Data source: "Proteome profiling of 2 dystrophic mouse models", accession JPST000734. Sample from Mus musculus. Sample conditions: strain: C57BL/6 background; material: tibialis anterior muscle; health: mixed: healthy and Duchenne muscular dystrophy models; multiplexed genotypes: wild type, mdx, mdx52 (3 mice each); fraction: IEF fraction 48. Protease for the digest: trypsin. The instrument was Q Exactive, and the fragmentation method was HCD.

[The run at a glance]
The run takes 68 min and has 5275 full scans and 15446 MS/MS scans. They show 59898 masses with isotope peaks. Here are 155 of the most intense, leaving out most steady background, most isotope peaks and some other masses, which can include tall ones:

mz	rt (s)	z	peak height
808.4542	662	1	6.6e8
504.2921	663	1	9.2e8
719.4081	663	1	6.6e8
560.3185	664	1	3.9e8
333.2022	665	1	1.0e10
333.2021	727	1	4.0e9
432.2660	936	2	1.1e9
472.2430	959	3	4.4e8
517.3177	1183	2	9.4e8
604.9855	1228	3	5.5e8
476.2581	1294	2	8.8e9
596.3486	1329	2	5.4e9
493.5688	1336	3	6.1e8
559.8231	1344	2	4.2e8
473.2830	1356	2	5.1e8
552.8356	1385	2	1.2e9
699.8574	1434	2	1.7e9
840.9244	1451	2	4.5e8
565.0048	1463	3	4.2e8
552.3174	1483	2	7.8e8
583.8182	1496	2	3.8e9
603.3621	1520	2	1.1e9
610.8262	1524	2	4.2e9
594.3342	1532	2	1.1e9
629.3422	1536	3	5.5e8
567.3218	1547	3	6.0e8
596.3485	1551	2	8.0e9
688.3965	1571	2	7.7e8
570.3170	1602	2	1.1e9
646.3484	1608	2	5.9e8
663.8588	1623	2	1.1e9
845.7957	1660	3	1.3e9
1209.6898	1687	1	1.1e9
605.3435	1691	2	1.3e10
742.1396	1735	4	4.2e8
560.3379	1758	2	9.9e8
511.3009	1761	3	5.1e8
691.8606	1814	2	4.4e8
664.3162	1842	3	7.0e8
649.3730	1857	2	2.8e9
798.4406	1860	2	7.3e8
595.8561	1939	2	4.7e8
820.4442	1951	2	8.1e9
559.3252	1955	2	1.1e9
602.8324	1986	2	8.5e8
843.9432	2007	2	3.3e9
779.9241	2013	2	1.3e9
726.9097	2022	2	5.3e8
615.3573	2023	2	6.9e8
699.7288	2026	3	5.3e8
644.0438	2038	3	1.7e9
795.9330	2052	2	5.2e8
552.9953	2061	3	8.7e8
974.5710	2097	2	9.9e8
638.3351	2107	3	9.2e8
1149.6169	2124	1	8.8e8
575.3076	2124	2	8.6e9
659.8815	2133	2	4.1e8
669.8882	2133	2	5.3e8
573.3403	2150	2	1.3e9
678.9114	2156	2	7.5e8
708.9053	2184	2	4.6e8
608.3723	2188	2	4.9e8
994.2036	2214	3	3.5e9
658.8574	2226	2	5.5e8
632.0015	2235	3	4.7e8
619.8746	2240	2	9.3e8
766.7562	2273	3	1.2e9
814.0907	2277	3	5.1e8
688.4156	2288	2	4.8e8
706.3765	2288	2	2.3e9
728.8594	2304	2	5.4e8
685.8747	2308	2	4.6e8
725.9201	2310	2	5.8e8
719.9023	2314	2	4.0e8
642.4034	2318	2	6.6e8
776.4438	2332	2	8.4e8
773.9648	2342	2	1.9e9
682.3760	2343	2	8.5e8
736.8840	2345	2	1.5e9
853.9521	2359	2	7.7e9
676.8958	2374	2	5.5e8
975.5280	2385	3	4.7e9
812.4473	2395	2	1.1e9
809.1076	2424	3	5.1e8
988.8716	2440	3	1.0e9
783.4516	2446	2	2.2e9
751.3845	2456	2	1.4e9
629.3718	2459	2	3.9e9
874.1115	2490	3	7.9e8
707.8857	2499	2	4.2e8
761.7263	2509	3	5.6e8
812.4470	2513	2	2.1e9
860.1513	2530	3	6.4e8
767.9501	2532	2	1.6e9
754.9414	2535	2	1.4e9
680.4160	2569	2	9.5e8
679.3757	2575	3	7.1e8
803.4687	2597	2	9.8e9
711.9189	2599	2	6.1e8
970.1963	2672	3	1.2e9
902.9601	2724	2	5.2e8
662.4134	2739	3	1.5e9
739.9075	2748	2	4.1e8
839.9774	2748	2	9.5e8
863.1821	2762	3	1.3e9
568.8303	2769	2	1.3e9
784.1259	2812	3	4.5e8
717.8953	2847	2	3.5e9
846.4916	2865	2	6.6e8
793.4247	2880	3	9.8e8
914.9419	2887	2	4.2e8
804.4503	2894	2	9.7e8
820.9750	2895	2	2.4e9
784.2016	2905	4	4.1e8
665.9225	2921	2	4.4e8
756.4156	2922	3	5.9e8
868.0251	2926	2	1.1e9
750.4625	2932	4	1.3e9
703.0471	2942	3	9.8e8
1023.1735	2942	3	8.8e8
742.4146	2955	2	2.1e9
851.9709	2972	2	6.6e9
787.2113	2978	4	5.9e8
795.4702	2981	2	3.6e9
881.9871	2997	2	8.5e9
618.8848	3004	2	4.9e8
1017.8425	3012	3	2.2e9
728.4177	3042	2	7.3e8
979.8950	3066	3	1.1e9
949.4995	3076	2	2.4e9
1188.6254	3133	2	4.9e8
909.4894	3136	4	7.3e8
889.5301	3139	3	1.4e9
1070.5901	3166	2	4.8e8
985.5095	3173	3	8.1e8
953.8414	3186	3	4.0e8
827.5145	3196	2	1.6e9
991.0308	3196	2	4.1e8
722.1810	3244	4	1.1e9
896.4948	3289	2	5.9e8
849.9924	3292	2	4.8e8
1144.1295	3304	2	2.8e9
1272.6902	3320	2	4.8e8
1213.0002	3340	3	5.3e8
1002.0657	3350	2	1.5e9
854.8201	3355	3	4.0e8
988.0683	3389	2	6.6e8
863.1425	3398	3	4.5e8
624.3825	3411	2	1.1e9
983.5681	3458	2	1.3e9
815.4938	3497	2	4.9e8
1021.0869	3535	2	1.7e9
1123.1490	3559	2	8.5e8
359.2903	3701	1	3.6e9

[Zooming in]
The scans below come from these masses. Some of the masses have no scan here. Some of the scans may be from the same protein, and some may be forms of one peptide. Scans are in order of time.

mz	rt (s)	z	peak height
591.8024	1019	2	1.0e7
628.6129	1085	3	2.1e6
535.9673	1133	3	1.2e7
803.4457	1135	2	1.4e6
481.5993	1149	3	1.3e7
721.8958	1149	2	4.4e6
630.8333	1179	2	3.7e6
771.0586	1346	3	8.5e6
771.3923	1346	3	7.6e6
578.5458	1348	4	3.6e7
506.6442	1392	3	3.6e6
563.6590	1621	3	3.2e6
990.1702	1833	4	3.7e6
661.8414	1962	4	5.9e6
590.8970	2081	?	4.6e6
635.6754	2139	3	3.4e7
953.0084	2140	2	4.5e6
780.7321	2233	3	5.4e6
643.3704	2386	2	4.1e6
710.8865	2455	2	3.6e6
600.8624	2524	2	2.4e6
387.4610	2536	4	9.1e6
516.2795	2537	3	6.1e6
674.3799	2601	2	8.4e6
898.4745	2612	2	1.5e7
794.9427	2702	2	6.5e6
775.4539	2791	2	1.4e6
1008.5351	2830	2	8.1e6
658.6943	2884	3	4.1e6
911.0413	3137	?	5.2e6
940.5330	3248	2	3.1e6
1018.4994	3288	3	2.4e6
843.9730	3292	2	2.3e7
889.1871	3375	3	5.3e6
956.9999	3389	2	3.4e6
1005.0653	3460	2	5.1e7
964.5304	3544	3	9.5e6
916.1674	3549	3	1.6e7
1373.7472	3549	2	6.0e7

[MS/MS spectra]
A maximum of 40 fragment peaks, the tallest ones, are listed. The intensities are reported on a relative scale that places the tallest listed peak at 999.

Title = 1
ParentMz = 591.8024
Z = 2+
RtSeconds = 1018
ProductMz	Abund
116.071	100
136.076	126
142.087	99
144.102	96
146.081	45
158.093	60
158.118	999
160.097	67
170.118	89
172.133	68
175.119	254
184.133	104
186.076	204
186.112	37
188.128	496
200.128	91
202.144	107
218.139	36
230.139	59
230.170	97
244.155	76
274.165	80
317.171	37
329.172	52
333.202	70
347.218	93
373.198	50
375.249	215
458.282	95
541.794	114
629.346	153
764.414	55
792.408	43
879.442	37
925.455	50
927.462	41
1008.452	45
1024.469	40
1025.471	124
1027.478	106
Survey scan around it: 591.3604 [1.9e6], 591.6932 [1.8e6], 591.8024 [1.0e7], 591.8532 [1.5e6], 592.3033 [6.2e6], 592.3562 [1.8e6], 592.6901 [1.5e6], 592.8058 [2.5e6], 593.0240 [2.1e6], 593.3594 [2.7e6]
Candidates: {"(tmt)-K(succ)GNYSER": "probable"}
Protein: Histone H2A type 1-B (H2ac4, C0HKE1) (or a close relative)
Peak identities: {"136.08": "immonium Y", "158.09": "y1-NH3", "175.12": "y1", "230.17": "cleaved tag", "458.28": "b1", "629.35": "b3", "764.41": "a4", "792.41": "b4", "879.44": "b5"}

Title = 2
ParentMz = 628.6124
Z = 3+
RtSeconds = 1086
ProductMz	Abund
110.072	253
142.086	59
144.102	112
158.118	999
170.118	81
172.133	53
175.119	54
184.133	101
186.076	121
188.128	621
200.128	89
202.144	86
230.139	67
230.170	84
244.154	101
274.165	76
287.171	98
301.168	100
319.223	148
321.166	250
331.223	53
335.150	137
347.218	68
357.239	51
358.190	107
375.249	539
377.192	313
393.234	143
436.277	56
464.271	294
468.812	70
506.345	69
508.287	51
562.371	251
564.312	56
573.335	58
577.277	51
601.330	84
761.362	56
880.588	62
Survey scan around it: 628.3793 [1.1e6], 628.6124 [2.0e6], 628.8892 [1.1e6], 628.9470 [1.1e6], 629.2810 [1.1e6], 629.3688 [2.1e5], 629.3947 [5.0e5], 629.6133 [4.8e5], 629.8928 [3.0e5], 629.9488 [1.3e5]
Candidates: {"(tmt)-YAHNNDDTM(ox)LEC(cam)R": "confident"}
Protein: 43 kDa receptor-associated protein of the synapse (Rapsn, P12672)
Peak identities: {"110.07": "immonium H", "175.12": "y1", "230.17": "cleaved tag", "301.17": "b3 2+", "335.15": "y2", "358.19": "b4 2+", "393.23": "b1", "436.28": "a2", "464.27": "b2", "573.34": "a3", "577.28": "y4", "601.33": "b3", "761.36": "y6-CH4SO"}

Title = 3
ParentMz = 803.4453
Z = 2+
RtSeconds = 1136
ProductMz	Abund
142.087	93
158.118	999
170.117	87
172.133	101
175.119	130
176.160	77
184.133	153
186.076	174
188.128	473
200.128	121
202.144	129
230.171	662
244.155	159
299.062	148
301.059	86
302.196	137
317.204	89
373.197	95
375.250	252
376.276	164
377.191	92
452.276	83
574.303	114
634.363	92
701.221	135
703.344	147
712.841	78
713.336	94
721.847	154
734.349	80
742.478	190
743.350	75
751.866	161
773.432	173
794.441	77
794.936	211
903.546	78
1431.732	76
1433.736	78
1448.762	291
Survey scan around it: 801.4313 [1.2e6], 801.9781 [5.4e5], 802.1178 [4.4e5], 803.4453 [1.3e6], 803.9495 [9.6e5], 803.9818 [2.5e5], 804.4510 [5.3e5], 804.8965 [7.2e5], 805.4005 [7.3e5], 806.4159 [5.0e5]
Candidates: {"(tmt)-SQEELREEK(tmt)": "confident"}
Protein: Afadin (Afdn, Q9QZQ1)
Peak identities: {"230.17": "cleaved tag", "317.20": "b1", "376.28": "y1", "452.28": "y5 2+", "574.30": "b3", "634.36": "y3", "703.34": "b4", "773.43": "y4-NH3", "794.44": "precursor-H2O 2+", "794.94": "precursor-NH3 2+", "903.55": "y5"}

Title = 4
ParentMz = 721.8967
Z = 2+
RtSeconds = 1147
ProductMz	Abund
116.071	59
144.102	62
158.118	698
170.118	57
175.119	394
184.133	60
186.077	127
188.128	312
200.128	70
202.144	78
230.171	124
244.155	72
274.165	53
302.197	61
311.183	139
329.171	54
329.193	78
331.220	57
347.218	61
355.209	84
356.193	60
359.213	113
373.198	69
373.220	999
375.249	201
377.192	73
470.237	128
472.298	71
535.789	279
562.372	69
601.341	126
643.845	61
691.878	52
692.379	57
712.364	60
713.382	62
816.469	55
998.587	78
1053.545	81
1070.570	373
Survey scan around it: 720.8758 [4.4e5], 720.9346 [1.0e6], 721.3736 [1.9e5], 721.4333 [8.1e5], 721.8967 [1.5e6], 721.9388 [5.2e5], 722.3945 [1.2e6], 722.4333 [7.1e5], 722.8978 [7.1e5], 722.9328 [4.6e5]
Candidates: {"(tmt)-ELETRPDPTR": "probable"}
Protein: Myeloid differentiation primary response protein MyD88 (Myd88, P22366)
Peak identities: {"175.12": "y1", "230.17": "cleaved tag", "331.22": "a1", "355.21": "y3-H2O", "356.19": "y3-NH3", "359.21": "b1", "373.22": "y3", "470.24": "y4-H2O", "472.30": "b2", "535.79": "b7 2+", "601.34": "b3", "713.38": "precursor-NH3 2+", "1053.55": "b7-NH3", "1070.57": "b7"}

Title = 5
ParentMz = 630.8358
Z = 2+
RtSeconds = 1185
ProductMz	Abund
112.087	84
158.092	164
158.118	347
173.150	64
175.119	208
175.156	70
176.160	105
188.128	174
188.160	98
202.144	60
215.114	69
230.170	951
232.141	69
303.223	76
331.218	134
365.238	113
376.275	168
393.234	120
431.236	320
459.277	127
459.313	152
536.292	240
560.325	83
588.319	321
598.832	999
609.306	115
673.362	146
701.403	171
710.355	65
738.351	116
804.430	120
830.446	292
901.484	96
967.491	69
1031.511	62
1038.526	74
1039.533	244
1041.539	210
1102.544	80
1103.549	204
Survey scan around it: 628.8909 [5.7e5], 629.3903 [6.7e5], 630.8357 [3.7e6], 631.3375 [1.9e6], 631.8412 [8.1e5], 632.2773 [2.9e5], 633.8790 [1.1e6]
Candidates: {"(tmt)-TQELEAQGR": "probable"}
Protein: Protein phosphatase 1 regulatory subunit 3A (Ppp1r3a, Q99MR9)
Peak identities: {"112.09": "immonium R-NH3", "158.09": "y1-NH3", "175.12": "y1", "215.11": "y2-NH3", "230.17": "cleaved tag", "232.14": "y2", "303.22": "a1", "331.22": "b1", "431.24": "y4", "459.28": "b2", "560.33": "a3", "588.32": "b3", "673.36": "y6", "701.40": "b4", "830.45": "b5", "901.48": "b6"}

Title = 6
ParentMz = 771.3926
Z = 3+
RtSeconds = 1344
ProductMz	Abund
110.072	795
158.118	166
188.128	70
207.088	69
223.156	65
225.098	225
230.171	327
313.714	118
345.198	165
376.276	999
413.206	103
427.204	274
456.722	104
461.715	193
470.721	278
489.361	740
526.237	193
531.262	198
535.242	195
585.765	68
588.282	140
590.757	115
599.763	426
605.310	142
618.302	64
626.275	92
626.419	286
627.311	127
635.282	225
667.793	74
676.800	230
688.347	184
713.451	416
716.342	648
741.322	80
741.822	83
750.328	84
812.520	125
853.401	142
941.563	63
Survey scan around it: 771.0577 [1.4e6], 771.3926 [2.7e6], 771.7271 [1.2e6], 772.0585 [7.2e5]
Candidates: {"(tmt)-DGEGQHSEEATEVSHIK(tmt) via the M+1 peak": "confident"}
Protein: Actin-binding Rho-activating protein (Abra, Q8BUZ1)
Peak identities: {"110.07": "immonium H", "207.09": "int(HS-H2O)", "225.10": "int(HS)", "230.17": "cleaved tag", "313.71": "y3 2+", "345.20": "b1", "376.28": "y1", "427.20": "b6 2+", "461.72": "b7-H2O 2+", "470.72": "b7 2+", "489.36": "y2", "526.24": "b8-H2O 2+", "531.26": "b3", "535.24": "b8 2+", "588.28": "b4", "590.76": "b9-H2O 2+", "599.76": "b9 2+", "626.28": "b10-H2O 2+", "626.42": "y3", "635.28": "b10 2+", "676.80": "b11-H2O 2+", "688.35": "a5", "713.45": "y4", "716.34": "b5", "741.32": "b12-H2O 2+", "741.82": "b12-H2O 2+ isotope", "750.33": "b12 2+", "812.52": "y5", "853.40": "b6", "941.56": "y6"}

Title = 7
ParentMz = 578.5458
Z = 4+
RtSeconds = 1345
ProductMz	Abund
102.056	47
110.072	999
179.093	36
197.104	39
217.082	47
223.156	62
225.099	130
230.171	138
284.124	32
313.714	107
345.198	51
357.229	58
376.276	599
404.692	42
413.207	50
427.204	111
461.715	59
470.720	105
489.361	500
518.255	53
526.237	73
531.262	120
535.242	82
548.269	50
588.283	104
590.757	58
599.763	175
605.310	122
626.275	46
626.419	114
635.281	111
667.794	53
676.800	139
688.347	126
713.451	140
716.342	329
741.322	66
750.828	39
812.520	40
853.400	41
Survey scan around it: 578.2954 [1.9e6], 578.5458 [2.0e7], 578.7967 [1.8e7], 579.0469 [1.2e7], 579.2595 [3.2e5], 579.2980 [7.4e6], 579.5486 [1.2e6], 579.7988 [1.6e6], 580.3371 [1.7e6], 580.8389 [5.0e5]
Candidates: {"(tmt)-DGEGQHSEEATEVSHIK(tmt)": "confident"}
Protein: Actin-binding Rho-activating protein (Abra, Q8BUZ1)
Peak identities: {"102.06": "immonium E", "110.07": "immonium H", "197.10": "int(HS-CO)", "217.08": "int(SE)", "225.10": "int(HS)", "230.17": "cleaved tag", "313.71": "y3 2+", "345.20": "b1", "357.23": "y4 2+", "376.28": "y1", "427.20": "b6 2+", "461.72": "b7-H2O 2+", "470.72": "b7 2+", "489.36": "y2", "526.24": "b8-H2O 2+", "531.26": "b3", "535.24": "b8 2+", "588.28": "b4", "590.76": "b9-H2O 2+", "599.76": "b9 2+", "626.28": "b10-H2O 2+", "626.42": "y3", "635.28": "b10 2+", "676.80": "b11-H2O 2+", "688.35": "a5", "713.45": "y4", "716.34": "b5", "741.32": "b12-H2O 2+", "812.52": "y5", "853.40": "b6"}

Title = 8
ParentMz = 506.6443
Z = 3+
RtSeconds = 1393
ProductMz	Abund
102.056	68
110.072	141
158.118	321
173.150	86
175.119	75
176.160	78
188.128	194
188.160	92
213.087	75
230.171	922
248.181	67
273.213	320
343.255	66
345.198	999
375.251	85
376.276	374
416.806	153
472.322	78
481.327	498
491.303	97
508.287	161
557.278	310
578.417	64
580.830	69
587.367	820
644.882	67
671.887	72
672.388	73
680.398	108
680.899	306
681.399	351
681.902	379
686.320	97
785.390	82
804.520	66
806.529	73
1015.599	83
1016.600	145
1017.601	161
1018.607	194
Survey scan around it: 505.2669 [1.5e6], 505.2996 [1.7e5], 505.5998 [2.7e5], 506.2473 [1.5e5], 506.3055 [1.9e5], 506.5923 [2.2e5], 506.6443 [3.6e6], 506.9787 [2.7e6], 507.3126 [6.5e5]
Candidates: {"(tmt)-N(deam)PDEVK(tmt)K(tmt)": "confident"}
Protein: Parvalbumin alpha (Pvalb, P32848)
Peak identities: {"102.06": "immonium E", "213.09": "int(PD)", "230.17": "cleaved tag", "345.20": "b1", "376.28": "y1", "416.81": "y3 2+", "472.32": "y4-H2O 2+", "481.33": "y4 2+", "557.28": "b3", "587.37": "y6 2+", "686.32": "b4", "785.39": "b5"}

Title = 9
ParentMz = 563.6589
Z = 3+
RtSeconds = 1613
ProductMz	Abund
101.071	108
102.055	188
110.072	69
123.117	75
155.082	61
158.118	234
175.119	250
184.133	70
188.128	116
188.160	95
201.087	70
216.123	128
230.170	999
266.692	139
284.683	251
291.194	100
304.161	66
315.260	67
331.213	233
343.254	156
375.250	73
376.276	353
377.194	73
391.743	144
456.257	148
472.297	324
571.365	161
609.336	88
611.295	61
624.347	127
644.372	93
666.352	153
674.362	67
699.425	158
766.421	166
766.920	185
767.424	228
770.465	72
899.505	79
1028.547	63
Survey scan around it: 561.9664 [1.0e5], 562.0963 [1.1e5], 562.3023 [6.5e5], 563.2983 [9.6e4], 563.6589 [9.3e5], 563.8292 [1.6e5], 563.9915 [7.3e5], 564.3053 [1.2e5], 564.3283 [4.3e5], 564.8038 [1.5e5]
Candidates: {"(tmt)-LEVQAEEERK(tmt)": "confident"}
Protein: Pinin (Pnn, O35691)
Peak identities: {"101.07": "immonium Q", "102.06": "immonium E", "230.17": "cleaved tag", "266.69": "y2 2+", "315.26": "a1", "331.21": "y3 2+", "343.25": "b1", "376.28": "y1", "472.30": "b2", "571.37": "b3", "609.34": "y8 2+", "699.43": "b4", "770.47": "b5", "899.51": "b6", "1028.55": "b7"}

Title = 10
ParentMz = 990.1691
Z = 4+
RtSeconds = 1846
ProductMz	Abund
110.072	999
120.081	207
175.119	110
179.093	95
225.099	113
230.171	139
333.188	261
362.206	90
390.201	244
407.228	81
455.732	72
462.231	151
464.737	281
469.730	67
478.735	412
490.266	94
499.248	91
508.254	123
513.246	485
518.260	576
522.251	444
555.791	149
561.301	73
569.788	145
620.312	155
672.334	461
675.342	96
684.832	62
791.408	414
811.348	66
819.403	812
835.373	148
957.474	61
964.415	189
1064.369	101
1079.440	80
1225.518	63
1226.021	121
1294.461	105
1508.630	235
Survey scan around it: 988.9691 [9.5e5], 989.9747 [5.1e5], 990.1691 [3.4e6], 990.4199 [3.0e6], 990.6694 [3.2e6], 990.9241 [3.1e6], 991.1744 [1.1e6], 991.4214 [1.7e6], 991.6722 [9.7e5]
Candidates: {"(tmt)-C(cam)QPGFHSLTEAGC(cam)RPC(cam)SC(cam)DPSGSTDEC(cam)NVETGR": "probable"}
Protein: a variant or close relative of Laminin subunit gamma-1 (Lamc1, P02468)
Peak identities: {"110.07": "immonium H", "120.08": "immonium F", "175.12": "y1", "225.10": "int(HS)", "230.17": "cleaved tag", "333.19": "y3", "362.21": "a1", "390.20": "b1", "462.23": "y4", "469.73": "b6-H2O 2+", "478.74": "b6 2+", "490.27": "a2", "513.25": "b7-H2O 2+", "518.26": "b2", "522.25": "b7 2+", "561.30": "y5", "569.79": "b8-H2O 2+", "620.31": "b9-H2O 2+", "672.33": "b4", "675.34": "y6", "684.83": "b10-H2O 2+", "791.41": "a5", "819.40": "b5", "835.37": "y7", "964.42": "y8", "1079.44": "y9", "1225.52": "b19 2+", "1226.02": "b19 2+ isotope", "1508.63": "y14"}

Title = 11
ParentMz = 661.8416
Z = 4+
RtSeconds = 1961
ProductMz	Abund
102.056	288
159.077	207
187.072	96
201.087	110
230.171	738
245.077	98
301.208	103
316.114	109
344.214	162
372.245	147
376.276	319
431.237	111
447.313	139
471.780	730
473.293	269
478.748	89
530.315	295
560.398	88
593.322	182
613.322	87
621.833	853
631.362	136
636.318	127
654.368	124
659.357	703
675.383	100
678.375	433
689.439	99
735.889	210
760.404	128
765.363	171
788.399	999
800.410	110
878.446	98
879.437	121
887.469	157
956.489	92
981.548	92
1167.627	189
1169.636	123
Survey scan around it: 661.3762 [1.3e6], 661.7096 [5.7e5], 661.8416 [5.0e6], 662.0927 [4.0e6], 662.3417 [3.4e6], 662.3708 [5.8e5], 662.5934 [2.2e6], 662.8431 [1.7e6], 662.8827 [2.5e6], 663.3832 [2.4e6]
Candidates: {"(tmt)-AATGEEVSAEDLGGADLHC(cam)RK(tmt)": "confident"}
Protein: Methylcrotonoyl-CoA carboxylase beta chain, mitochondrial (Mccc2, Q3ULD5)
Peak identities: {"102.06": "immonium E", "159.08": "int(TG)", "187.07": "int(GE)", "201.09": "int(AE)", "230.17": "cleaved tag", "245.08": "int(ED)", "301.21": "b1", "316.11": "int(GEE)", "372.25": "b2", "376.28": "y1", "471.78": "y5 2+", "473.29": "b3", "530.32": "b4", "593.32": "y8 2+", "613.32": "y9-NH3 2+", "621.83": "y9 2+", "631.36": "a5", "659.36": "b5", "675.38": "y3-NH3", "678.38": "y10 2+", "735.89": "y11 2+", "760.40": "a6", "788.40": "b6", "800.41": "y12 2+", "879.44": "y14 2+", "887.47": "b7", "956.49": "b8-H2O", "1167.63": "y8-H2O"}

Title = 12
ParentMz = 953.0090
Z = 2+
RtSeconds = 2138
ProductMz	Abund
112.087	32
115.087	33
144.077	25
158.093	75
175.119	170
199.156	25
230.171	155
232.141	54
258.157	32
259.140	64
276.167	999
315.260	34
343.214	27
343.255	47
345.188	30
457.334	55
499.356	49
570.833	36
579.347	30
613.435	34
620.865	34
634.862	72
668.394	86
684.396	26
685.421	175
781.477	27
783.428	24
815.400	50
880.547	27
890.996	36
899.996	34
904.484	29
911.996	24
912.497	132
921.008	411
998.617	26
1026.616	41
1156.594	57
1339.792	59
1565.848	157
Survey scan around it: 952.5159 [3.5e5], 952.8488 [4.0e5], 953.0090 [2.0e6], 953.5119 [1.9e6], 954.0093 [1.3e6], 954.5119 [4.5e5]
Candidates: {"(tmt)-IRADIVENQVM(ox)DTR": "confident"}
Protein: Glutathione S-transferase Mu 1 (Gstm1, P10649)
Peak identities: {"112.09": "immonium R-NH3", "158.09": "y1-NH3", "175.12": "y1", "230.17": "cleaved tag", "258.16": "y2-H2O", "259.14": "y2-NH3", "276.17": "y2", "315.26": "a1", "343.26": "b1", "499.36": "b2", "570.83": "b8 2+", "634.86": "b9 2+", "668.39": "b4-NH3", "684.40": "b10 2+", "685.42": "b4", "781.48": "b5-NH3", "815.40": "y7-CH4SO", "880.55": "b6-NH3", "921.01": "precursor-CH4SO 2+", "998.62": "a7", "1026.62": "b7", "1156.59": "y10-CH4SO", "1565.85": "b12-CH4SO"}

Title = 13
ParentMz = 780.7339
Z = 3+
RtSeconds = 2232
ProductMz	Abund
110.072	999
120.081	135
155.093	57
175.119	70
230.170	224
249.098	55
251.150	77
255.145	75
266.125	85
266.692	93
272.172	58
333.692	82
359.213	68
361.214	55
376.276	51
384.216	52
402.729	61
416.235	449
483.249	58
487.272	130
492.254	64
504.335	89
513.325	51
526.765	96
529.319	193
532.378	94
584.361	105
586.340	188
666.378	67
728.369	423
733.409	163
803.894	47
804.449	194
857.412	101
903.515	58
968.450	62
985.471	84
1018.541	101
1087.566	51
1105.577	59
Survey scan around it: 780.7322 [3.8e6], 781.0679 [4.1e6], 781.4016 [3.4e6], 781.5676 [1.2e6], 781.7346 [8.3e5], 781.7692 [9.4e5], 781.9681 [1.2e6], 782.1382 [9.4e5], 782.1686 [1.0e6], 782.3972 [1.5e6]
Candidates: {"(tmt)-EQVFAVDSLHQEPGSSQPR": "confident"}
Protein: DNA polymerase subunit gamma-2 (Polg2, Q9QZM2)
Peak identities: {"110.07": "immonium H", "120.08": "immonium F", "175.12": "y1", "230.17": "cleaved tag", "251.15": "int(LH)", "255.15": "y2-NH3", "266.13": "int(HQ)", "272.17": "y2", "359.21": "b1", "487.27": "b2", "586.34": "b3", "728.37": "y7", "733.41": "b4", "804.45": "b5", "857.41": "y8", "903.52": "b6", "968.45": "y9-NH3", "985.47": "y9", "1018.54": "b7", "1087.57": "b8-H2O", "1105.58": "b8"}

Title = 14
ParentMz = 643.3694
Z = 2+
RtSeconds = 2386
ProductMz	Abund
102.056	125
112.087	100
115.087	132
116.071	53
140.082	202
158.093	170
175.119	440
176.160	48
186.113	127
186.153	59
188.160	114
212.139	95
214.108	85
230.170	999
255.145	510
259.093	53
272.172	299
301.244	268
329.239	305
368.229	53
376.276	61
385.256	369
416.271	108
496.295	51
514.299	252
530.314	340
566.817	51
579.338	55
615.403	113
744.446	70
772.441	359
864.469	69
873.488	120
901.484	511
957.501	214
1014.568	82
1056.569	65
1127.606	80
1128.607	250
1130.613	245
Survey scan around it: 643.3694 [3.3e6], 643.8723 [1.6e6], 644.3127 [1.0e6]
Candidates: {"(tmt)-VSNLEELPR": "confident"}
Protein: Ferroptosis suppressor protein 1 (Aifm2, Q8BUE4)
Peak identities: {"102.06": "immonium E", "112.09": "immonium R-NH3", "158.09": "y1-NH3", "175.12": "y1", "230.17": "cleaved tag", "255.15": "y2-NH3", "259.09": "int(EE)", "272.17": "y2", "301.24": "a1", "329.24": "b1", "368.23": "y3-NH3", "385.26": "y3", "416.27": "b2", "514.30": "y4", "530.31": "b3", "744.45": "a5", "772.44": "b5", "873.49": "a6", "901.48": "b6", "957.50": "y8", "1014.57": "b7"}

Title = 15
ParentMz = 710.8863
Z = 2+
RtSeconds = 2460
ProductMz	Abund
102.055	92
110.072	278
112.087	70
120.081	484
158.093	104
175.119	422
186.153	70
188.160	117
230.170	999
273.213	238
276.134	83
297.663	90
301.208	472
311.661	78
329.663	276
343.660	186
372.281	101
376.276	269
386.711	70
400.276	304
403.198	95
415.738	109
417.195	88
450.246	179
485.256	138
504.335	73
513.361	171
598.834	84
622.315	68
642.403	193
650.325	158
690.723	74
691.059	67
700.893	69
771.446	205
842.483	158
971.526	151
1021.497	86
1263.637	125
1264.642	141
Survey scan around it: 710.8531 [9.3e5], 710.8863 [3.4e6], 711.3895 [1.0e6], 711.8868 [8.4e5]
Candidates: {"(tmt)-AVLEEAEFQR": "confident"}
Protein: Myomesin 2 (Myom2, Q14BI5)
Peak identities: {"102.06": "immonium E", "112.09": "immonium R-NH3", "120.08": "immonium F", "158.09": "y1-NH3", "175.12": "y1", "230.17": "cleaved tag", "273.21": "a1", "276.13": "int(FQ)", "301.21": "b1", "372.28": "a2", "400.28": "b2", "450.25": "y3", "513.36": "b3", "642.40": "b4", "650.33": "y5", "771.45": "b5", "842.48": "b6", "971.53": "b7", "1021.50": "y8"}

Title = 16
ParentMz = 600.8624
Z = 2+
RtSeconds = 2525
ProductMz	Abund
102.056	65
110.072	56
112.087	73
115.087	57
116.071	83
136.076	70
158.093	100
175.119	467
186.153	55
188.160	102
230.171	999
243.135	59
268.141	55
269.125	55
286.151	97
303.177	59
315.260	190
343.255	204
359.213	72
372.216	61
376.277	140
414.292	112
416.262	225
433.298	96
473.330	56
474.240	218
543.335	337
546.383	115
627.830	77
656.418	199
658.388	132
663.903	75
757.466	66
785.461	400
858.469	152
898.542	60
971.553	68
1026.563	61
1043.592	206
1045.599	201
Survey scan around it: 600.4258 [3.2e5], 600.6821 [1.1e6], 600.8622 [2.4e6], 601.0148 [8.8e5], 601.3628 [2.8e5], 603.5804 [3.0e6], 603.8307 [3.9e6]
Candidates: {"(tmt)-IAELEIQR": "possible", "(tmt)-IAELELQR": "possible"}
Protein: Bridge-like lipid transfer protein family member 2 (Bltp2, Q5SYL3)
Peak identities for the leading candidate: {"102.06": "immonium E", "112.09": "immonium R-NH3", "158.09": "y1-NH3", "175.12": "y1", "230.17": "cleaved tag", "243.14": "int(EL)", "286.15": "y2-NH3", "303.18": "y2", "315.26": "a1", "343.26": "b1", "414.29": "b2", "416.26": "y3", "543.34": "b3", "656.42": "b4", "658.39": "y5", "757.47": "a5", "785.46": "b5", "858.47": "y7", "898.54": "b6"}

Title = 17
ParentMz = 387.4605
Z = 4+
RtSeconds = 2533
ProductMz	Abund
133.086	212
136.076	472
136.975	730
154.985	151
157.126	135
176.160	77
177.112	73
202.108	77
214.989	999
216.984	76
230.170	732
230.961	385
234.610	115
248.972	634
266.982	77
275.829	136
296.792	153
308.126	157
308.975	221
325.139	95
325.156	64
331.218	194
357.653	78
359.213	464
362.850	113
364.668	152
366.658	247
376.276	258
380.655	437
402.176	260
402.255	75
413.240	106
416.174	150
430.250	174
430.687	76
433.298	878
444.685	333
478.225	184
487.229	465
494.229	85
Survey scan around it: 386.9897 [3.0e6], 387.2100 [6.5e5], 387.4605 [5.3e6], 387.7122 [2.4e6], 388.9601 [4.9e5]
Candidates: {"(tmt)-EAYEAGLIGK(tmt) with a calcium ion in place of two protons (+37.947 Da) (unlocalised)": "possible"}
Protein: NADH dehydrogenase [ubiquinone] flavoprotein 1, mitochondrial (Ndufv1, Q91YT0), if the peptide is right
Peak identities: {"136.08": "immonium Y", "230.17": "cleaved tag", "331.22": "a1", "359.21": "b1", "376.28": "y1", "402.26": "a2", "430.25": "b2", "433.30": "y2"}

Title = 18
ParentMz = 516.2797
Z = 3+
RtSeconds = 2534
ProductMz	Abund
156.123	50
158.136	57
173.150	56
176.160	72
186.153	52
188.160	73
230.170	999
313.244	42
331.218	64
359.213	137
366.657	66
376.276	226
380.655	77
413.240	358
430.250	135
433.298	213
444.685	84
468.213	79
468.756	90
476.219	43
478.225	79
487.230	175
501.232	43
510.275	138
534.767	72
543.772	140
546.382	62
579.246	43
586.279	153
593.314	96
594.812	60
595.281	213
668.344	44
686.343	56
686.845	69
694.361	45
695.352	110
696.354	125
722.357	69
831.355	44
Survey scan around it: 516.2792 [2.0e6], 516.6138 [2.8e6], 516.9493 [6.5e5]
Candidates: unidentified

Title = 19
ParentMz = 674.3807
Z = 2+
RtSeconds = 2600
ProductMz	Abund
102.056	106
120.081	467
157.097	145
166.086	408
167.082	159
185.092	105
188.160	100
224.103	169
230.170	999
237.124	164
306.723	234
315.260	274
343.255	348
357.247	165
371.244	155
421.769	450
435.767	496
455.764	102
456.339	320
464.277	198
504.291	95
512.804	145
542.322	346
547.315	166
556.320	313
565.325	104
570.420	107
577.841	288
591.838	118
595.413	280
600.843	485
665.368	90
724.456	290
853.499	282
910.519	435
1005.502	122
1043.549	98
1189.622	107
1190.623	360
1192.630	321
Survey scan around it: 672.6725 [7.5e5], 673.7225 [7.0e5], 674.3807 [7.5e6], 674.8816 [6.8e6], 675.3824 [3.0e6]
Candidates: {"(tmt)-ILREEGPSAF": "confident"}
Protein: Electrogenic aspartate/glutamate antiporter SLC25A12, mitochondrial (Slc25a12, Q8BH59)
Peak identities: {"102.06": "immonium E", "120.08": "immonium F", "157.10": "int(PS-CO)", "166.09": "y1", "167.08": "int(PS-H2O)", "185.09": "int(PS)", "230.17": "cleaved tag", "237.12": "y2", "315.26": "a1", "343.26": "b1", "435.77": "b5 2+", "455.76": "b6-NH3 2+", "456.34": "b2", "464.28": "b6 2+", "504.29": "b7-NH3 2+", "512.80": "b7 2+", "547.32": "b8-H2O 2+", "556.32": "b8 2+", "591.84": "b9 2+", "595.41": "b3-NH3", "665.37": "precursor-H2O 2+", "724.46": "b4-NH3", "853.50": "b5-NH3", "910.52": "b6-NH3", "1005.50": "y9"}

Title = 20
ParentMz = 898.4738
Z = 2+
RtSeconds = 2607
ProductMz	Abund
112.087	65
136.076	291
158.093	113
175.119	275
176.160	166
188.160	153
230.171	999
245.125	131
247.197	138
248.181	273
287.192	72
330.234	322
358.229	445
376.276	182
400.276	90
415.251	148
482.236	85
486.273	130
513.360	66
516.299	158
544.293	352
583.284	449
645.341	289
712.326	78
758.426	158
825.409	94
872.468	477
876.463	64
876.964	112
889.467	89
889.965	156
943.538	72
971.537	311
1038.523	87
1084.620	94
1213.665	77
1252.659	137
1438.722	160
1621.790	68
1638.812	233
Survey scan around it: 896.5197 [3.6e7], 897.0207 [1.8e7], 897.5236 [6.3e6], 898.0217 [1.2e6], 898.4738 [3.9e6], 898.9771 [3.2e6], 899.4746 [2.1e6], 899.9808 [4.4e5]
Candidates: {"(tmt)-QGETLNVLETGYSR": "confident"}
Protein: Extracellular matrix protein 1 (Ecm1, Q61508)
Peak identities: {"112.09": "immonium R-NH3", "136.08": "immonium Y", "158.09": "y1-NH3", "175.12": "y1", "230.17": "cleaved tag", "245.13": "y2-NH3", "330.23": "a1", "358.23": "b1", "415.25": "b2", "482.24": "y4", "516.30": "a3", "544.29": "b3", "583.28": "y5", "645.34": "b4", "712.33": "y6", "758.43": "b5", "825.41": "y7", "872.47": "b6", "889.47": "precursor-H2O 2+", "889.97": "precursor-NH3 2+", "943.54": "a7", "971.54": "b7", "1038.52": "y9", "1084.62": "b8", "1213.67": "b9", "1252.66": "y11", "1438.72": "y13"}

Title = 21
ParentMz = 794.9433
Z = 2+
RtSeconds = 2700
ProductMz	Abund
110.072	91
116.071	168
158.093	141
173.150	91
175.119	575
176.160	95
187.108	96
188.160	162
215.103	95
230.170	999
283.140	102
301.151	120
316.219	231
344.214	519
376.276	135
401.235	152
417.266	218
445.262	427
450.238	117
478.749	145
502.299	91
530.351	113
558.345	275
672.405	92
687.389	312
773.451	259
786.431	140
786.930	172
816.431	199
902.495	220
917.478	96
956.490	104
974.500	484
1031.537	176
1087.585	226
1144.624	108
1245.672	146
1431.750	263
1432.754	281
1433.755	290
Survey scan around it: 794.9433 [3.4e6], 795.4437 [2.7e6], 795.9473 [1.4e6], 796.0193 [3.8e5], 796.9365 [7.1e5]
Candidates: {"(tmt)-NTIEETGILAE(me)R": "probable"}
Protein: Laminin subunit gamma-1 (Lamc1, P02468)
Peak identities: {"158.09": "y1-NH3", "175.12": "y1", "187.11": "int(AE(me)-CO)", "215.10": "int(AE(me))", "230.17": "cleaved tag", "301.15": "y2-NH3", "316.22": "a1", "344.21": "b1", "417.27": "a2", "445.26": "b2", "502.30": "y4", "530.35": "a3", "558.35": "b3", "672.41": "y6", "687.39": "b4", "773.45": "y7", "786.43": "precursor-NH3 2+", "786.93": "precursor-NH3 2+ isotope", "816.43": "b5", "902.50": "y8", "917.48": "b6", "956.49": "b7-H2O", "974.50": "b7", "1031.54": "y9", "1087.59": "b8", "1144.62": "y10", "1245.67": "y11"}

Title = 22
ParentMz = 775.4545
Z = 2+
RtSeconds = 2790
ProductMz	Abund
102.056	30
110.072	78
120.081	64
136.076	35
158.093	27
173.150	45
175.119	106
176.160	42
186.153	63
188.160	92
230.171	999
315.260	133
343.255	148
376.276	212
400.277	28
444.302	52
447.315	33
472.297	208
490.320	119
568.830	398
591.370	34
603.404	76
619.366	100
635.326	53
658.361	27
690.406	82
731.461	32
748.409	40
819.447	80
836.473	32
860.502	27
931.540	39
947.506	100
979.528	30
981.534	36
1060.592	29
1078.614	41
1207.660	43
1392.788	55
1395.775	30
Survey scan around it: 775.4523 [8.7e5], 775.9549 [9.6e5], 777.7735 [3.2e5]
Candidates: {"(tmt)-IEFAEQINK(tmt)": "confident"}
Protein: Pinin (Pnn, O35691)
Peak identities: {"102.06": "immonium E", "120.08": "immonium F", "230.17": "cleaved tag", "315.26": "a1", "343.26": "b1", "376.28": "y1", "444.30": "a2", "472.30": "b2", "490.32": "y2", "591.37": "a3", "603.40": "y3", "619.37": "b3", "690.41": "b4", "731.46": "y4", "819.45": "b5", "860.50": "y5", "931.54": "y6", "947.51": "b6", "1060.59": "b7", "1078.61": "y7", "1207.66": "y8"}

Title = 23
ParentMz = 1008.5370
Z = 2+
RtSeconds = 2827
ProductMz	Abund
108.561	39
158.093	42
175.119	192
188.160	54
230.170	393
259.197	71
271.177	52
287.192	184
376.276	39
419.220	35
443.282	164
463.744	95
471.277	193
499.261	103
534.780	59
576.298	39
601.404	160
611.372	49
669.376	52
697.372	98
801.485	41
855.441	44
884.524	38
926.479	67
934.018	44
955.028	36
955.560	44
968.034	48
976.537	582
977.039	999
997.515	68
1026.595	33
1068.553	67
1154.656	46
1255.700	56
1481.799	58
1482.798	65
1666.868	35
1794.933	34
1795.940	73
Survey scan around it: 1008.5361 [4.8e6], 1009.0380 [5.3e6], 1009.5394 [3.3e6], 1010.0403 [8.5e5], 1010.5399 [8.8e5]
Candidates: {"(tmt)-GPSPETGAAAM(ox)AESIIIR": "confident"}
Protein: Nuclear protein localization protein 4 homolog (Nploc4, A0A991EQV5)
Peak identities: {"158.09": "y1-NH3", "175.12": "y1", "230.17": "cleaved tag", "259.20": "a1", "271.18": "y2-NH3", "287.19": "b1", "443.28": "a3", "471.28": "b3", "601.40": "y5", "669.38": "a5", "697.37": "b5", "801.49": "y7", "855.44": "b7", "884.52": "y8-CH4SO", "926.48": "b8", "955.56": "y9-CH4SO", "976.54": "precursor-CH4SO 2+", "977.04": "precursor-CH4SO 2+ isotope", "997.52": "b9", "1026.60": "y10-CH4SO", "1068.55": "b10", "1154.66": "y12-CH4SO", "1255.70": "y13-CH4SO", "1481.80": "y15-CH4SO", "1482.80": "y15-CH4SO isotope"}

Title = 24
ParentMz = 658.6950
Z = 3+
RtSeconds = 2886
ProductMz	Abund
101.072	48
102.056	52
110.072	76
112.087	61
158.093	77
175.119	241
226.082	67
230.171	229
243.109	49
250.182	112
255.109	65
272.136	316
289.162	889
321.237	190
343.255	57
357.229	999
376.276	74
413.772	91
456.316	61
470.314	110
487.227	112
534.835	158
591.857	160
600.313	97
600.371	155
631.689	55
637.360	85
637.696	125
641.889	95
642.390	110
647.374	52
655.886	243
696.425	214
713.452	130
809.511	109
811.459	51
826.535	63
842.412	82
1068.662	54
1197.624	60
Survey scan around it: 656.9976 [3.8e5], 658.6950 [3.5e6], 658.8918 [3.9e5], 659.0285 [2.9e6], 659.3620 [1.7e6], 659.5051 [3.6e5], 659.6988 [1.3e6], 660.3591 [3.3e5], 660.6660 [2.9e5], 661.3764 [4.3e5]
Candidates: {"(tmt)-IRVDILENQLM(ox)DNR": "confident"}
Protein: Glutathione S-transferase Mu 7 (Gstm7, Q80W21)
Peak identities: {"101.07": "immonium Q", "102.06": "immonium E", "112.09": "immonium R-NH3", "158.09": "y1-NH3", "175.12": "y1", "230.17": "cleaved tag", "243.11": "int(NQ)", "250.18": "b2 2+", "272.14": "y2-NH3", "289.16": "y2", "343.26": "b1", "357.23": "b4 2+", "413.77": "b5 2+", "470.31": "b6 2+", "487.23": "y4-CH4SO", "534.84": "b7 2+", "591.86": "b8 2+", "600.31": "y5-CH4SO", "637.36": "precursor-CH4SO 3+", "637.70": "precursor-CH4SO 3+ isotope", "647.37": "b9-NH3 2+", "655.89": "b9 2+", "696.43": "b4-NH3", "713.45": "b4", "809.51": "b5-NH3", "826.54": "b5", "842.41": "y7-CH4SO", "1068.66": "b7", "1197.62": "y10-CH4SO"}

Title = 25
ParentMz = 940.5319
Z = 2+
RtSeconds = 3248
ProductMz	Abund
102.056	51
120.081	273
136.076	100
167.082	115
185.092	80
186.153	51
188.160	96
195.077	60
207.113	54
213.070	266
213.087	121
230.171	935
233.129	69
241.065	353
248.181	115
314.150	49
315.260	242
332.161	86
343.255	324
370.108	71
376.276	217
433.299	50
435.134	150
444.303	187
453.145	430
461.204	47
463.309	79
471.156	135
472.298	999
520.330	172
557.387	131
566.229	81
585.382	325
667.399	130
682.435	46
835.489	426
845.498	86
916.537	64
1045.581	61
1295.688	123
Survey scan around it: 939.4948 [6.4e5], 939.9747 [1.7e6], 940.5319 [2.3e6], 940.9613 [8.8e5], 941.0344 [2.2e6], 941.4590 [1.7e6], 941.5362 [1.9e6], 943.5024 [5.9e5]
Candidates: {"(tmt)-IELPYAEPAFGSK(tmt)": "confident"}
Protein: Putative pre-mRNA-splicing factor ATP-dependent RNA helicase DHX32 (Dhx32, Q8BZS9)
Peak identities: {"102.06": "immonium E", "120.08": "immonium F", "136.08": "immonium Y", "230.17": "cleaved tag", "315.26": "a1", "332.16": "int(PYA)", "343.26": "b1", "376.28": "y1", "444.30": "a2", "461.20": "int(PYAE)", "463.31": "y2", "472.30": "b2", "520.33": "y3", "557.39": "a3", "585.38": "b3", "667.40": "y4", "682.44": "b4", "835.49": "y6", "845.50": "b5", "916.54": "b6", "1045.58": "b7", "1295.69": "y10"}

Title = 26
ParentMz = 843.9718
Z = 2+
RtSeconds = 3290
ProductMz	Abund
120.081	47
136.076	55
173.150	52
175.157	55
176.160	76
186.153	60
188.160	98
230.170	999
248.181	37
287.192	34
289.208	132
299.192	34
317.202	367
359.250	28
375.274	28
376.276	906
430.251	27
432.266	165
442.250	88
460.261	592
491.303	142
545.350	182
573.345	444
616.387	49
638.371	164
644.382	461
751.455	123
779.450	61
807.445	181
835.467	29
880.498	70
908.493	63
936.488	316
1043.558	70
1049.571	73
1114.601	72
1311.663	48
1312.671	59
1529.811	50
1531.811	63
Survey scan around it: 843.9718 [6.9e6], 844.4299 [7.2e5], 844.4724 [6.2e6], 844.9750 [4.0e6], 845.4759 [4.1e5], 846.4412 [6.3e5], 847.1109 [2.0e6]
Candidates: {"(tmt)-SE(me)LAYEIFDK(tmt)": "probable"}
Protein: Myomesin 2 (Myom2, Q14BI5)
Peak identities: {"120.08": "immonium F", "136.08": "immonium Y", "230.17": "cleaved tag", "289.21": "a1", "317.20": "b1", "359.25": "y1-NH3", "376.28": "y1", "432.27": "a2", "442.25": "b2-H2O", "460.26": "b2", "491.30": "y2", "545.35": "a3", "573.35": "b3", "616.39": "a4", "638.37": "y3", "644.38": "b4", "751.46": "y4", "779.45": "a5", "807.45": "b5", "880.50": "y5", "908.49": "a6", "936.49": "b6", "1043.56": "y6", "1049.57": "b7", "1114.60": "y7", "1311.66": "b9", "1312.67": "b9 isotope"}

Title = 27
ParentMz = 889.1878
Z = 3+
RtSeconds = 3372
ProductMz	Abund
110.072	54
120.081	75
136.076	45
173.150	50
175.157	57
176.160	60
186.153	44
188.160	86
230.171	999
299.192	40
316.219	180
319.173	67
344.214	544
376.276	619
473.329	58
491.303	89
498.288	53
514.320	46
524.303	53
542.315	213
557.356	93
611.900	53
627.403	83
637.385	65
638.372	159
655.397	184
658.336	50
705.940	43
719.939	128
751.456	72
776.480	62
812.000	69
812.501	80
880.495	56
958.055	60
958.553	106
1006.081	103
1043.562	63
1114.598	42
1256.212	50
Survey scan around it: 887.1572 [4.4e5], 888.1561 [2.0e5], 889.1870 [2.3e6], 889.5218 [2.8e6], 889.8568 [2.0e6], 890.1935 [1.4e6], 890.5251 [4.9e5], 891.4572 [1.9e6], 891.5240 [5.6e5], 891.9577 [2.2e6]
Compared with scan 26, the neutral mass is about 978.61 Da heavier. Recurring here: that scan's y1, y2, y3, y4, y5, y6 and y7.
Candidates: {"(tmt)-NPTIPLK(tmt)SELAYEIFDK(tmt)": "confident"}
Protein: Myomesin 2 (Myom2, Q14BI5)
Peak identities: {"120.08": "immonium F", "136.08": "immonium Y", "230.17": "cleaved tag", "316.22": "a1", "344.21": "b1", "376.28": "y1", "491.30": "y2", "514.32": "a3", "524.30": "b3-H2O", "542.32": "b3", "611.90": "b7 2+", "627.40": "a4", "637.39": "b4-H2O", "638.37": "y3", "655.40": "b4", "719.94": "b9 2+", "751.46": "y4", "776.48": "b10 2+", "812.00": "b11 2+", "812.50": "b11 2+ isotope", "880.50": "y5", "958.06": "b13 2+", "958.55": "b13 2+ isotope", "1006.08": "y13 2+", "1043.56": "y6", "1114.60": "y7"}

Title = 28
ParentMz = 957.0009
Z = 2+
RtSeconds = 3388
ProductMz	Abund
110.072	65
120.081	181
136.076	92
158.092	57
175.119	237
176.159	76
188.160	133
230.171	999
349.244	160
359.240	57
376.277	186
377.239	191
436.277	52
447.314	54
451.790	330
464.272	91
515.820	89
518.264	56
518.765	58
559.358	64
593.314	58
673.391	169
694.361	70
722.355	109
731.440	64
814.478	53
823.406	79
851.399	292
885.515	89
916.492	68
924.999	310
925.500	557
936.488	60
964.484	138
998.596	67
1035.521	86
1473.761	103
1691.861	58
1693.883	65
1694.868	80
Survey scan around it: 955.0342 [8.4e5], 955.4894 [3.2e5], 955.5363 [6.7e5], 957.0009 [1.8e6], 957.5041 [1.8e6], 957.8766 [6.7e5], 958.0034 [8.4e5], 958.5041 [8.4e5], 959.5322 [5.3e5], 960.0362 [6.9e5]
Candidates: {"(tmt)-YSP(ox)EEIAM(ox)ATVTALR": "likely"}
Protein: Fructose-bisphosphate aldolase C (Aldoc, P05063), if the peptide is right
Peak identities: {"136.08": "immonium Y", "158.09": "y1-NH3", "175.12": "y1", "230.17": "cleaved tag", "359.24": "y3", "559.36": "y5", "593.31": "b3", "694.36": "a4", "722.36": "b4", "731.44": "y7", "814.48": "y8-CH4SO", "823.41": "a5", "851.40": "b5", "885.52": "y9-CH4SO", "925.00": "precursor-CH4SO 2+", "925.50": "precursor-CH4SO 2+ isotope", "936.49": "a6", "964.48": "b6", "998.60": "y10-CH4SO", "1035.52": "b7"}

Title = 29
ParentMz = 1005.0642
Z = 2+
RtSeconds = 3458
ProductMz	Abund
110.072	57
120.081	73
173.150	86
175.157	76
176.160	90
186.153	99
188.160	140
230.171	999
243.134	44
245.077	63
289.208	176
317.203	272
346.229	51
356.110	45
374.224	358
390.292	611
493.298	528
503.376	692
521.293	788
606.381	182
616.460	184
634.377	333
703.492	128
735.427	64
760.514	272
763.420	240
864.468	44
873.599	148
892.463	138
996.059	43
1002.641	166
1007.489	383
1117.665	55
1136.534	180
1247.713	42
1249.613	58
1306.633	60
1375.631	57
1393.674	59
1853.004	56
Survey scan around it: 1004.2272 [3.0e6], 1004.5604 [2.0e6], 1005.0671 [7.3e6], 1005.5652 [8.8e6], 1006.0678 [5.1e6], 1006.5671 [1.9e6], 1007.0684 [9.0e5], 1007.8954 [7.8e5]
Candidates: no confident match

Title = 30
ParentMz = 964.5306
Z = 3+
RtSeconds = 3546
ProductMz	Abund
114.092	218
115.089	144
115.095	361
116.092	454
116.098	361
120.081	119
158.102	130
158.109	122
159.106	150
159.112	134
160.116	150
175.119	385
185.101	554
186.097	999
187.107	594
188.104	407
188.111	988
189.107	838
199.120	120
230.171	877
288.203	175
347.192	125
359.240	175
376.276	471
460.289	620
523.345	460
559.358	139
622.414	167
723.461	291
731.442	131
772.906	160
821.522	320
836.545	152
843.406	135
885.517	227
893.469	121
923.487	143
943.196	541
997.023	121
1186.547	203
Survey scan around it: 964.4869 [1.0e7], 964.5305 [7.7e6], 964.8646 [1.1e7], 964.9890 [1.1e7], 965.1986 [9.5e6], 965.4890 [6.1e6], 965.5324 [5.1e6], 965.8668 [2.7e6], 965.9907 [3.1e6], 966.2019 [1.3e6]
Candidates: {"(tmt)-GM(ox)TENEVEDK(tmt)LTSFITVFK(tmt)": "probable"}
Protein: Cullin-2 (Cul2, Q9D4H8)
Peak identities: {"120.08": "immonium F", "230.17": "cleaved tag", "376.28": "y1", "523.35": "y2", "622.41": "y3", "723.46": "y4", "821.52": "y10 2+", "836.55": "y5", "843.41": "b6-CH4SO", "943.20": "precursor-CH4SO 3+", "1186.55": "b9-CH4SO"}

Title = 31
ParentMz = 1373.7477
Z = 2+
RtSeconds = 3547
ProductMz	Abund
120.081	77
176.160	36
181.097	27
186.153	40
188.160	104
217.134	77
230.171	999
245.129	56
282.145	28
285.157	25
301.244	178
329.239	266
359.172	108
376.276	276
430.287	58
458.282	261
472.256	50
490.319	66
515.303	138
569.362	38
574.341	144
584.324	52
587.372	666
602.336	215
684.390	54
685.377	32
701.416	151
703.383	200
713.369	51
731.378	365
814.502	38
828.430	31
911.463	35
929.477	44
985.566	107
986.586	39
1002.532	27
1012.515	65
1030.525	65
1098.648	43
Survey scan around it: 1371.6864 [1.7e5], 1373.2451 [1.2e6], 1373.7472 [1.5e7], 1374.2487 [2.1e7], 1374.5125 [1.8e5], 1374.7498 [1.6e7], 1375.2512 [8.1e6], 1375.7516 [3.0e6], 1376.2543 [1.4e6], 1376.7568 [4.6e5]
Candidates: {"(tmt)-VEGSEPTTPFNLFIGNLNPNK(tmt)": "confident"}
Protein: Nucleolin (Ncl, P09405)
Peak identities: {"120.08": "immonium F", "217.13": "int(PF-CO)", "230.17": "cleaved tag", "245.13": "int(PF)", "285.16": "int(IGN)", "301.24": "a1", "329.24": "b1", "359.17": "int(PFN)", "376.28": "y1", "430.29": "a2", "458.28": "b2", "472.26": "int(PFNL)", "490.32": "y2", "515.30": "b3", "569.36": "y3-H2O", "574.34": "a4", "584.32": "b4-H2O", "587.37": "y3", "602.34": "b4", "684.39": "y4-NH3", "701.42": "y4", "703.38": "a5", "713.37": "b5-H2O", "731.38": "b5", "814.50": "y5", "828.43": "b6", "911.46": "b7-H2O", "929.48": "b7", "985.57": "y7", "1002.53": "a8", "1012.52": "b8-H2O", "1030.53": "b8", "1098.65": "y8"}

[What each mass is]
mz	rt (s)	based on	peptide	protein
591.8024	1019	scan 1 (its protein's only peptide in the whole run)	(tmt)-K(succ)GNYSER	H2ac4 (or a close relative) (rests on one peptide)
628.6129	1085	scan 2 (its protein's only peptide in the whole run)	(tmt)-YAHNNDDTM(ox)LEC(cam)R	Rapsn (rests on one peptide)
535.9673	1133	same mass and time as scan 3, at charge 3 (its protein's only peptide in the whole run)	(tmt)-SQEELREEK(tmt)	Afdn (rests on one peptide)
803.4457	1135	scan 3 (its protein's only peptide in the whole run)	(tmt)-SQEELREEK(tmt)	Afdn (rests on one peptide)
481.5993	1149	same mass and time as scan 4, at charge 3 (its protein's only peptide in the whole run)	(tmt)-ELETRPDPTR	Myd88 (rests on one peptide)
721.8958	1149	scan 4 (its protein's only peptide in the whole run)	(tmt)-ELETRPDPTR	Myd88 (rests on one peptide)
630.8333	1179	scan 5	(tmt)-TQELEAQGR	Ppp1r3a
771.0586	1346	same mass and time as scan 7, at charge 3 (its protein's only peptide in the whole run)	(tmt)-DGEGQHSEEATEVSHIK(tmt)	Abra (rests on one peptide)
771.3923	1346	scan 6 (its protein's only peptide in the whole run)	(tmt)-DGEGQHSEEATEVSHIK(tmt) via the M+1 peak	Abra (rests on one peptide)
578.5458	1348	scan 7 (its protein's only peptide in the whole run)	(tmt)-DGEGQHSEEATEVSHIK(tmt)	Abra (rests on one peptide)
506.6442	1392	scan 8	(tmt)-N(deam)PDEVK(tmt)K(tmt)	Pvalb
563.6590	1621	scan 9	(tmt)-LEVQAEEERK(tmt)	Pnn
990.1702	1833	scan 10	(tmt)-C(cam)QPGFHSLTEAGC(cam)RPC(cam)SC(cam)DPSGSTDEC(cam)NVETGR	a variant or close relative of Lamc1
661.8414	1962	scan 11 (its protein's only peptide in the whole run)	(tmt)-AATGEEVSAEDLGGADLHC(cam)RK(tmt)	Mccc2 (rests on one peptide)
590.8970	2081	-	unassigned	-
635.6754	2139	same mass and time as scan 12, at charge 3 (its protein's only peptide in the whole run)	(tmt)-IRADIVENQVM(ox)DTR	Gstm1 (rests on one peptide)
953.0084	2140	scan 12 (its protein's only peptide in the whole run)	(tmt)-IRADIVENQVM(ox)DTR	Gstm1 (rests on one peptide)
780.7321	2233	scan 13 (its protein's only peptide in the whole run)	(tmt)-EQVFAVDSLHQEPGSSQPR	Polg2 (rests on one peptide)
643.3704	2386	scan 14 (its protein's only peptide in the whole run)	(tmt)-VSNLEELPR	Aifm2 (rests on one peptide)
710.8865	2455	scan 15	(tmt)-AVLEEAEFQR	Myom2
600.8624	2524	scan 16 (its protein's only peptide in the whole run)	(tmt)-IAELEIQR (I or L uncertain)	Bltp2 (rests on one peptide)
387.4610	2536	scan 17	(tmt)-EAYEAGLIGK(tmt) and a calcium ion in place of two protons (+37.947 Da), position not fixed by the fragments (only a guess)	Ndufv1, if the peptide is right
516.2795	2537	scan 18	unassigned	-
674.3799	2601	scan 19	(tmt)-ILREEGPSAF	Slc25a12
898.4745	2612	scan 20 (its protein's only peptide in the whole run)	(tmt)-QGETLNVLETGYSR	Ecm1 (rests on one peptide)
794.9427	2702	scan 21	(tmt)-NTIEETGILAE(me)R	Lamc1
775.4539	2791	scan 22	(tmt)-IEFAEQINK(tmt)	Pnn
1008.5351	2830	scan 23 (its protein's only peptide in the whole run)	(tmt)-GPSPETGAAAM(ox)AESIIIR	Nploc4 (rests on one peptide)
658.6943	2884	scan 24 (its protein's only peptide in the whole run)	(tmt)-IRVDILENQLM(ox)DNR	Gstm7 (rests on one peptide)
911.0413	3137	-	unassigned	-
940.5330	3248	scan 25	(tmt)-IELPYAEPAFGSK(tmt)	Dhx32
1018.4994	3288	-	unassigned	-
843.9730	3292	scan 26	(tmt)-SE(me)LAYEIFDK(tmt)	Myom2
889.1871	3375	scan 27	(tmt)-NPTIPLK(tmt)SELAYEIFDK(tmt)	Myom2
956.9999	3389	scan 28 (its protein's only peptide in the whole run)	(tmt)-YSP(ox)EEIAM(ox)ATVTALR (uncertain)	Aldoc, if the peptide is right (rests on one peptide)
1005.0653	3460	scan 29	unassigned	-
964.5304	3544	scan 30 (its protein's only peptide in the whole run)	(tmt)-GM(ox)TENEVEDK(tmt)LTSFITVFK(tmt)	Cul2 (rests on one peptide)
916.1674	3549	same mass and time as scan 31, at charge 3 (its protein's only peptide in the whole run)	(tmt)-VEGSEPTTPFNLFIGNLNPNK(tmt)	Ncl (rests on one peptide)
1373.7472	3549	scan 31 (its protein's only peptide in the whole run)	(tmt)-VEGSEPTTPFNLFIGNLNPNK(tmt)	Ncl (rests on one peptide)

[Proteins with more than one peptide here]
- Scans 9 and 22: 2 peptides of Pinin (Pnn, O35691). These scans cover residues 176-185 and 271-279 of its 725 residues.
- Scans 10 and 21: 2 peptides of Laminin subunit gamma-1 (Lamc1, P02468) or of its close relatives.
- Scans 15, 26 and 27: 3 peptides of Myomesin 2 (Myom2, Q14BI5). These scans cover residues 1013-1029 and 1112-1121 of its 1463 residues.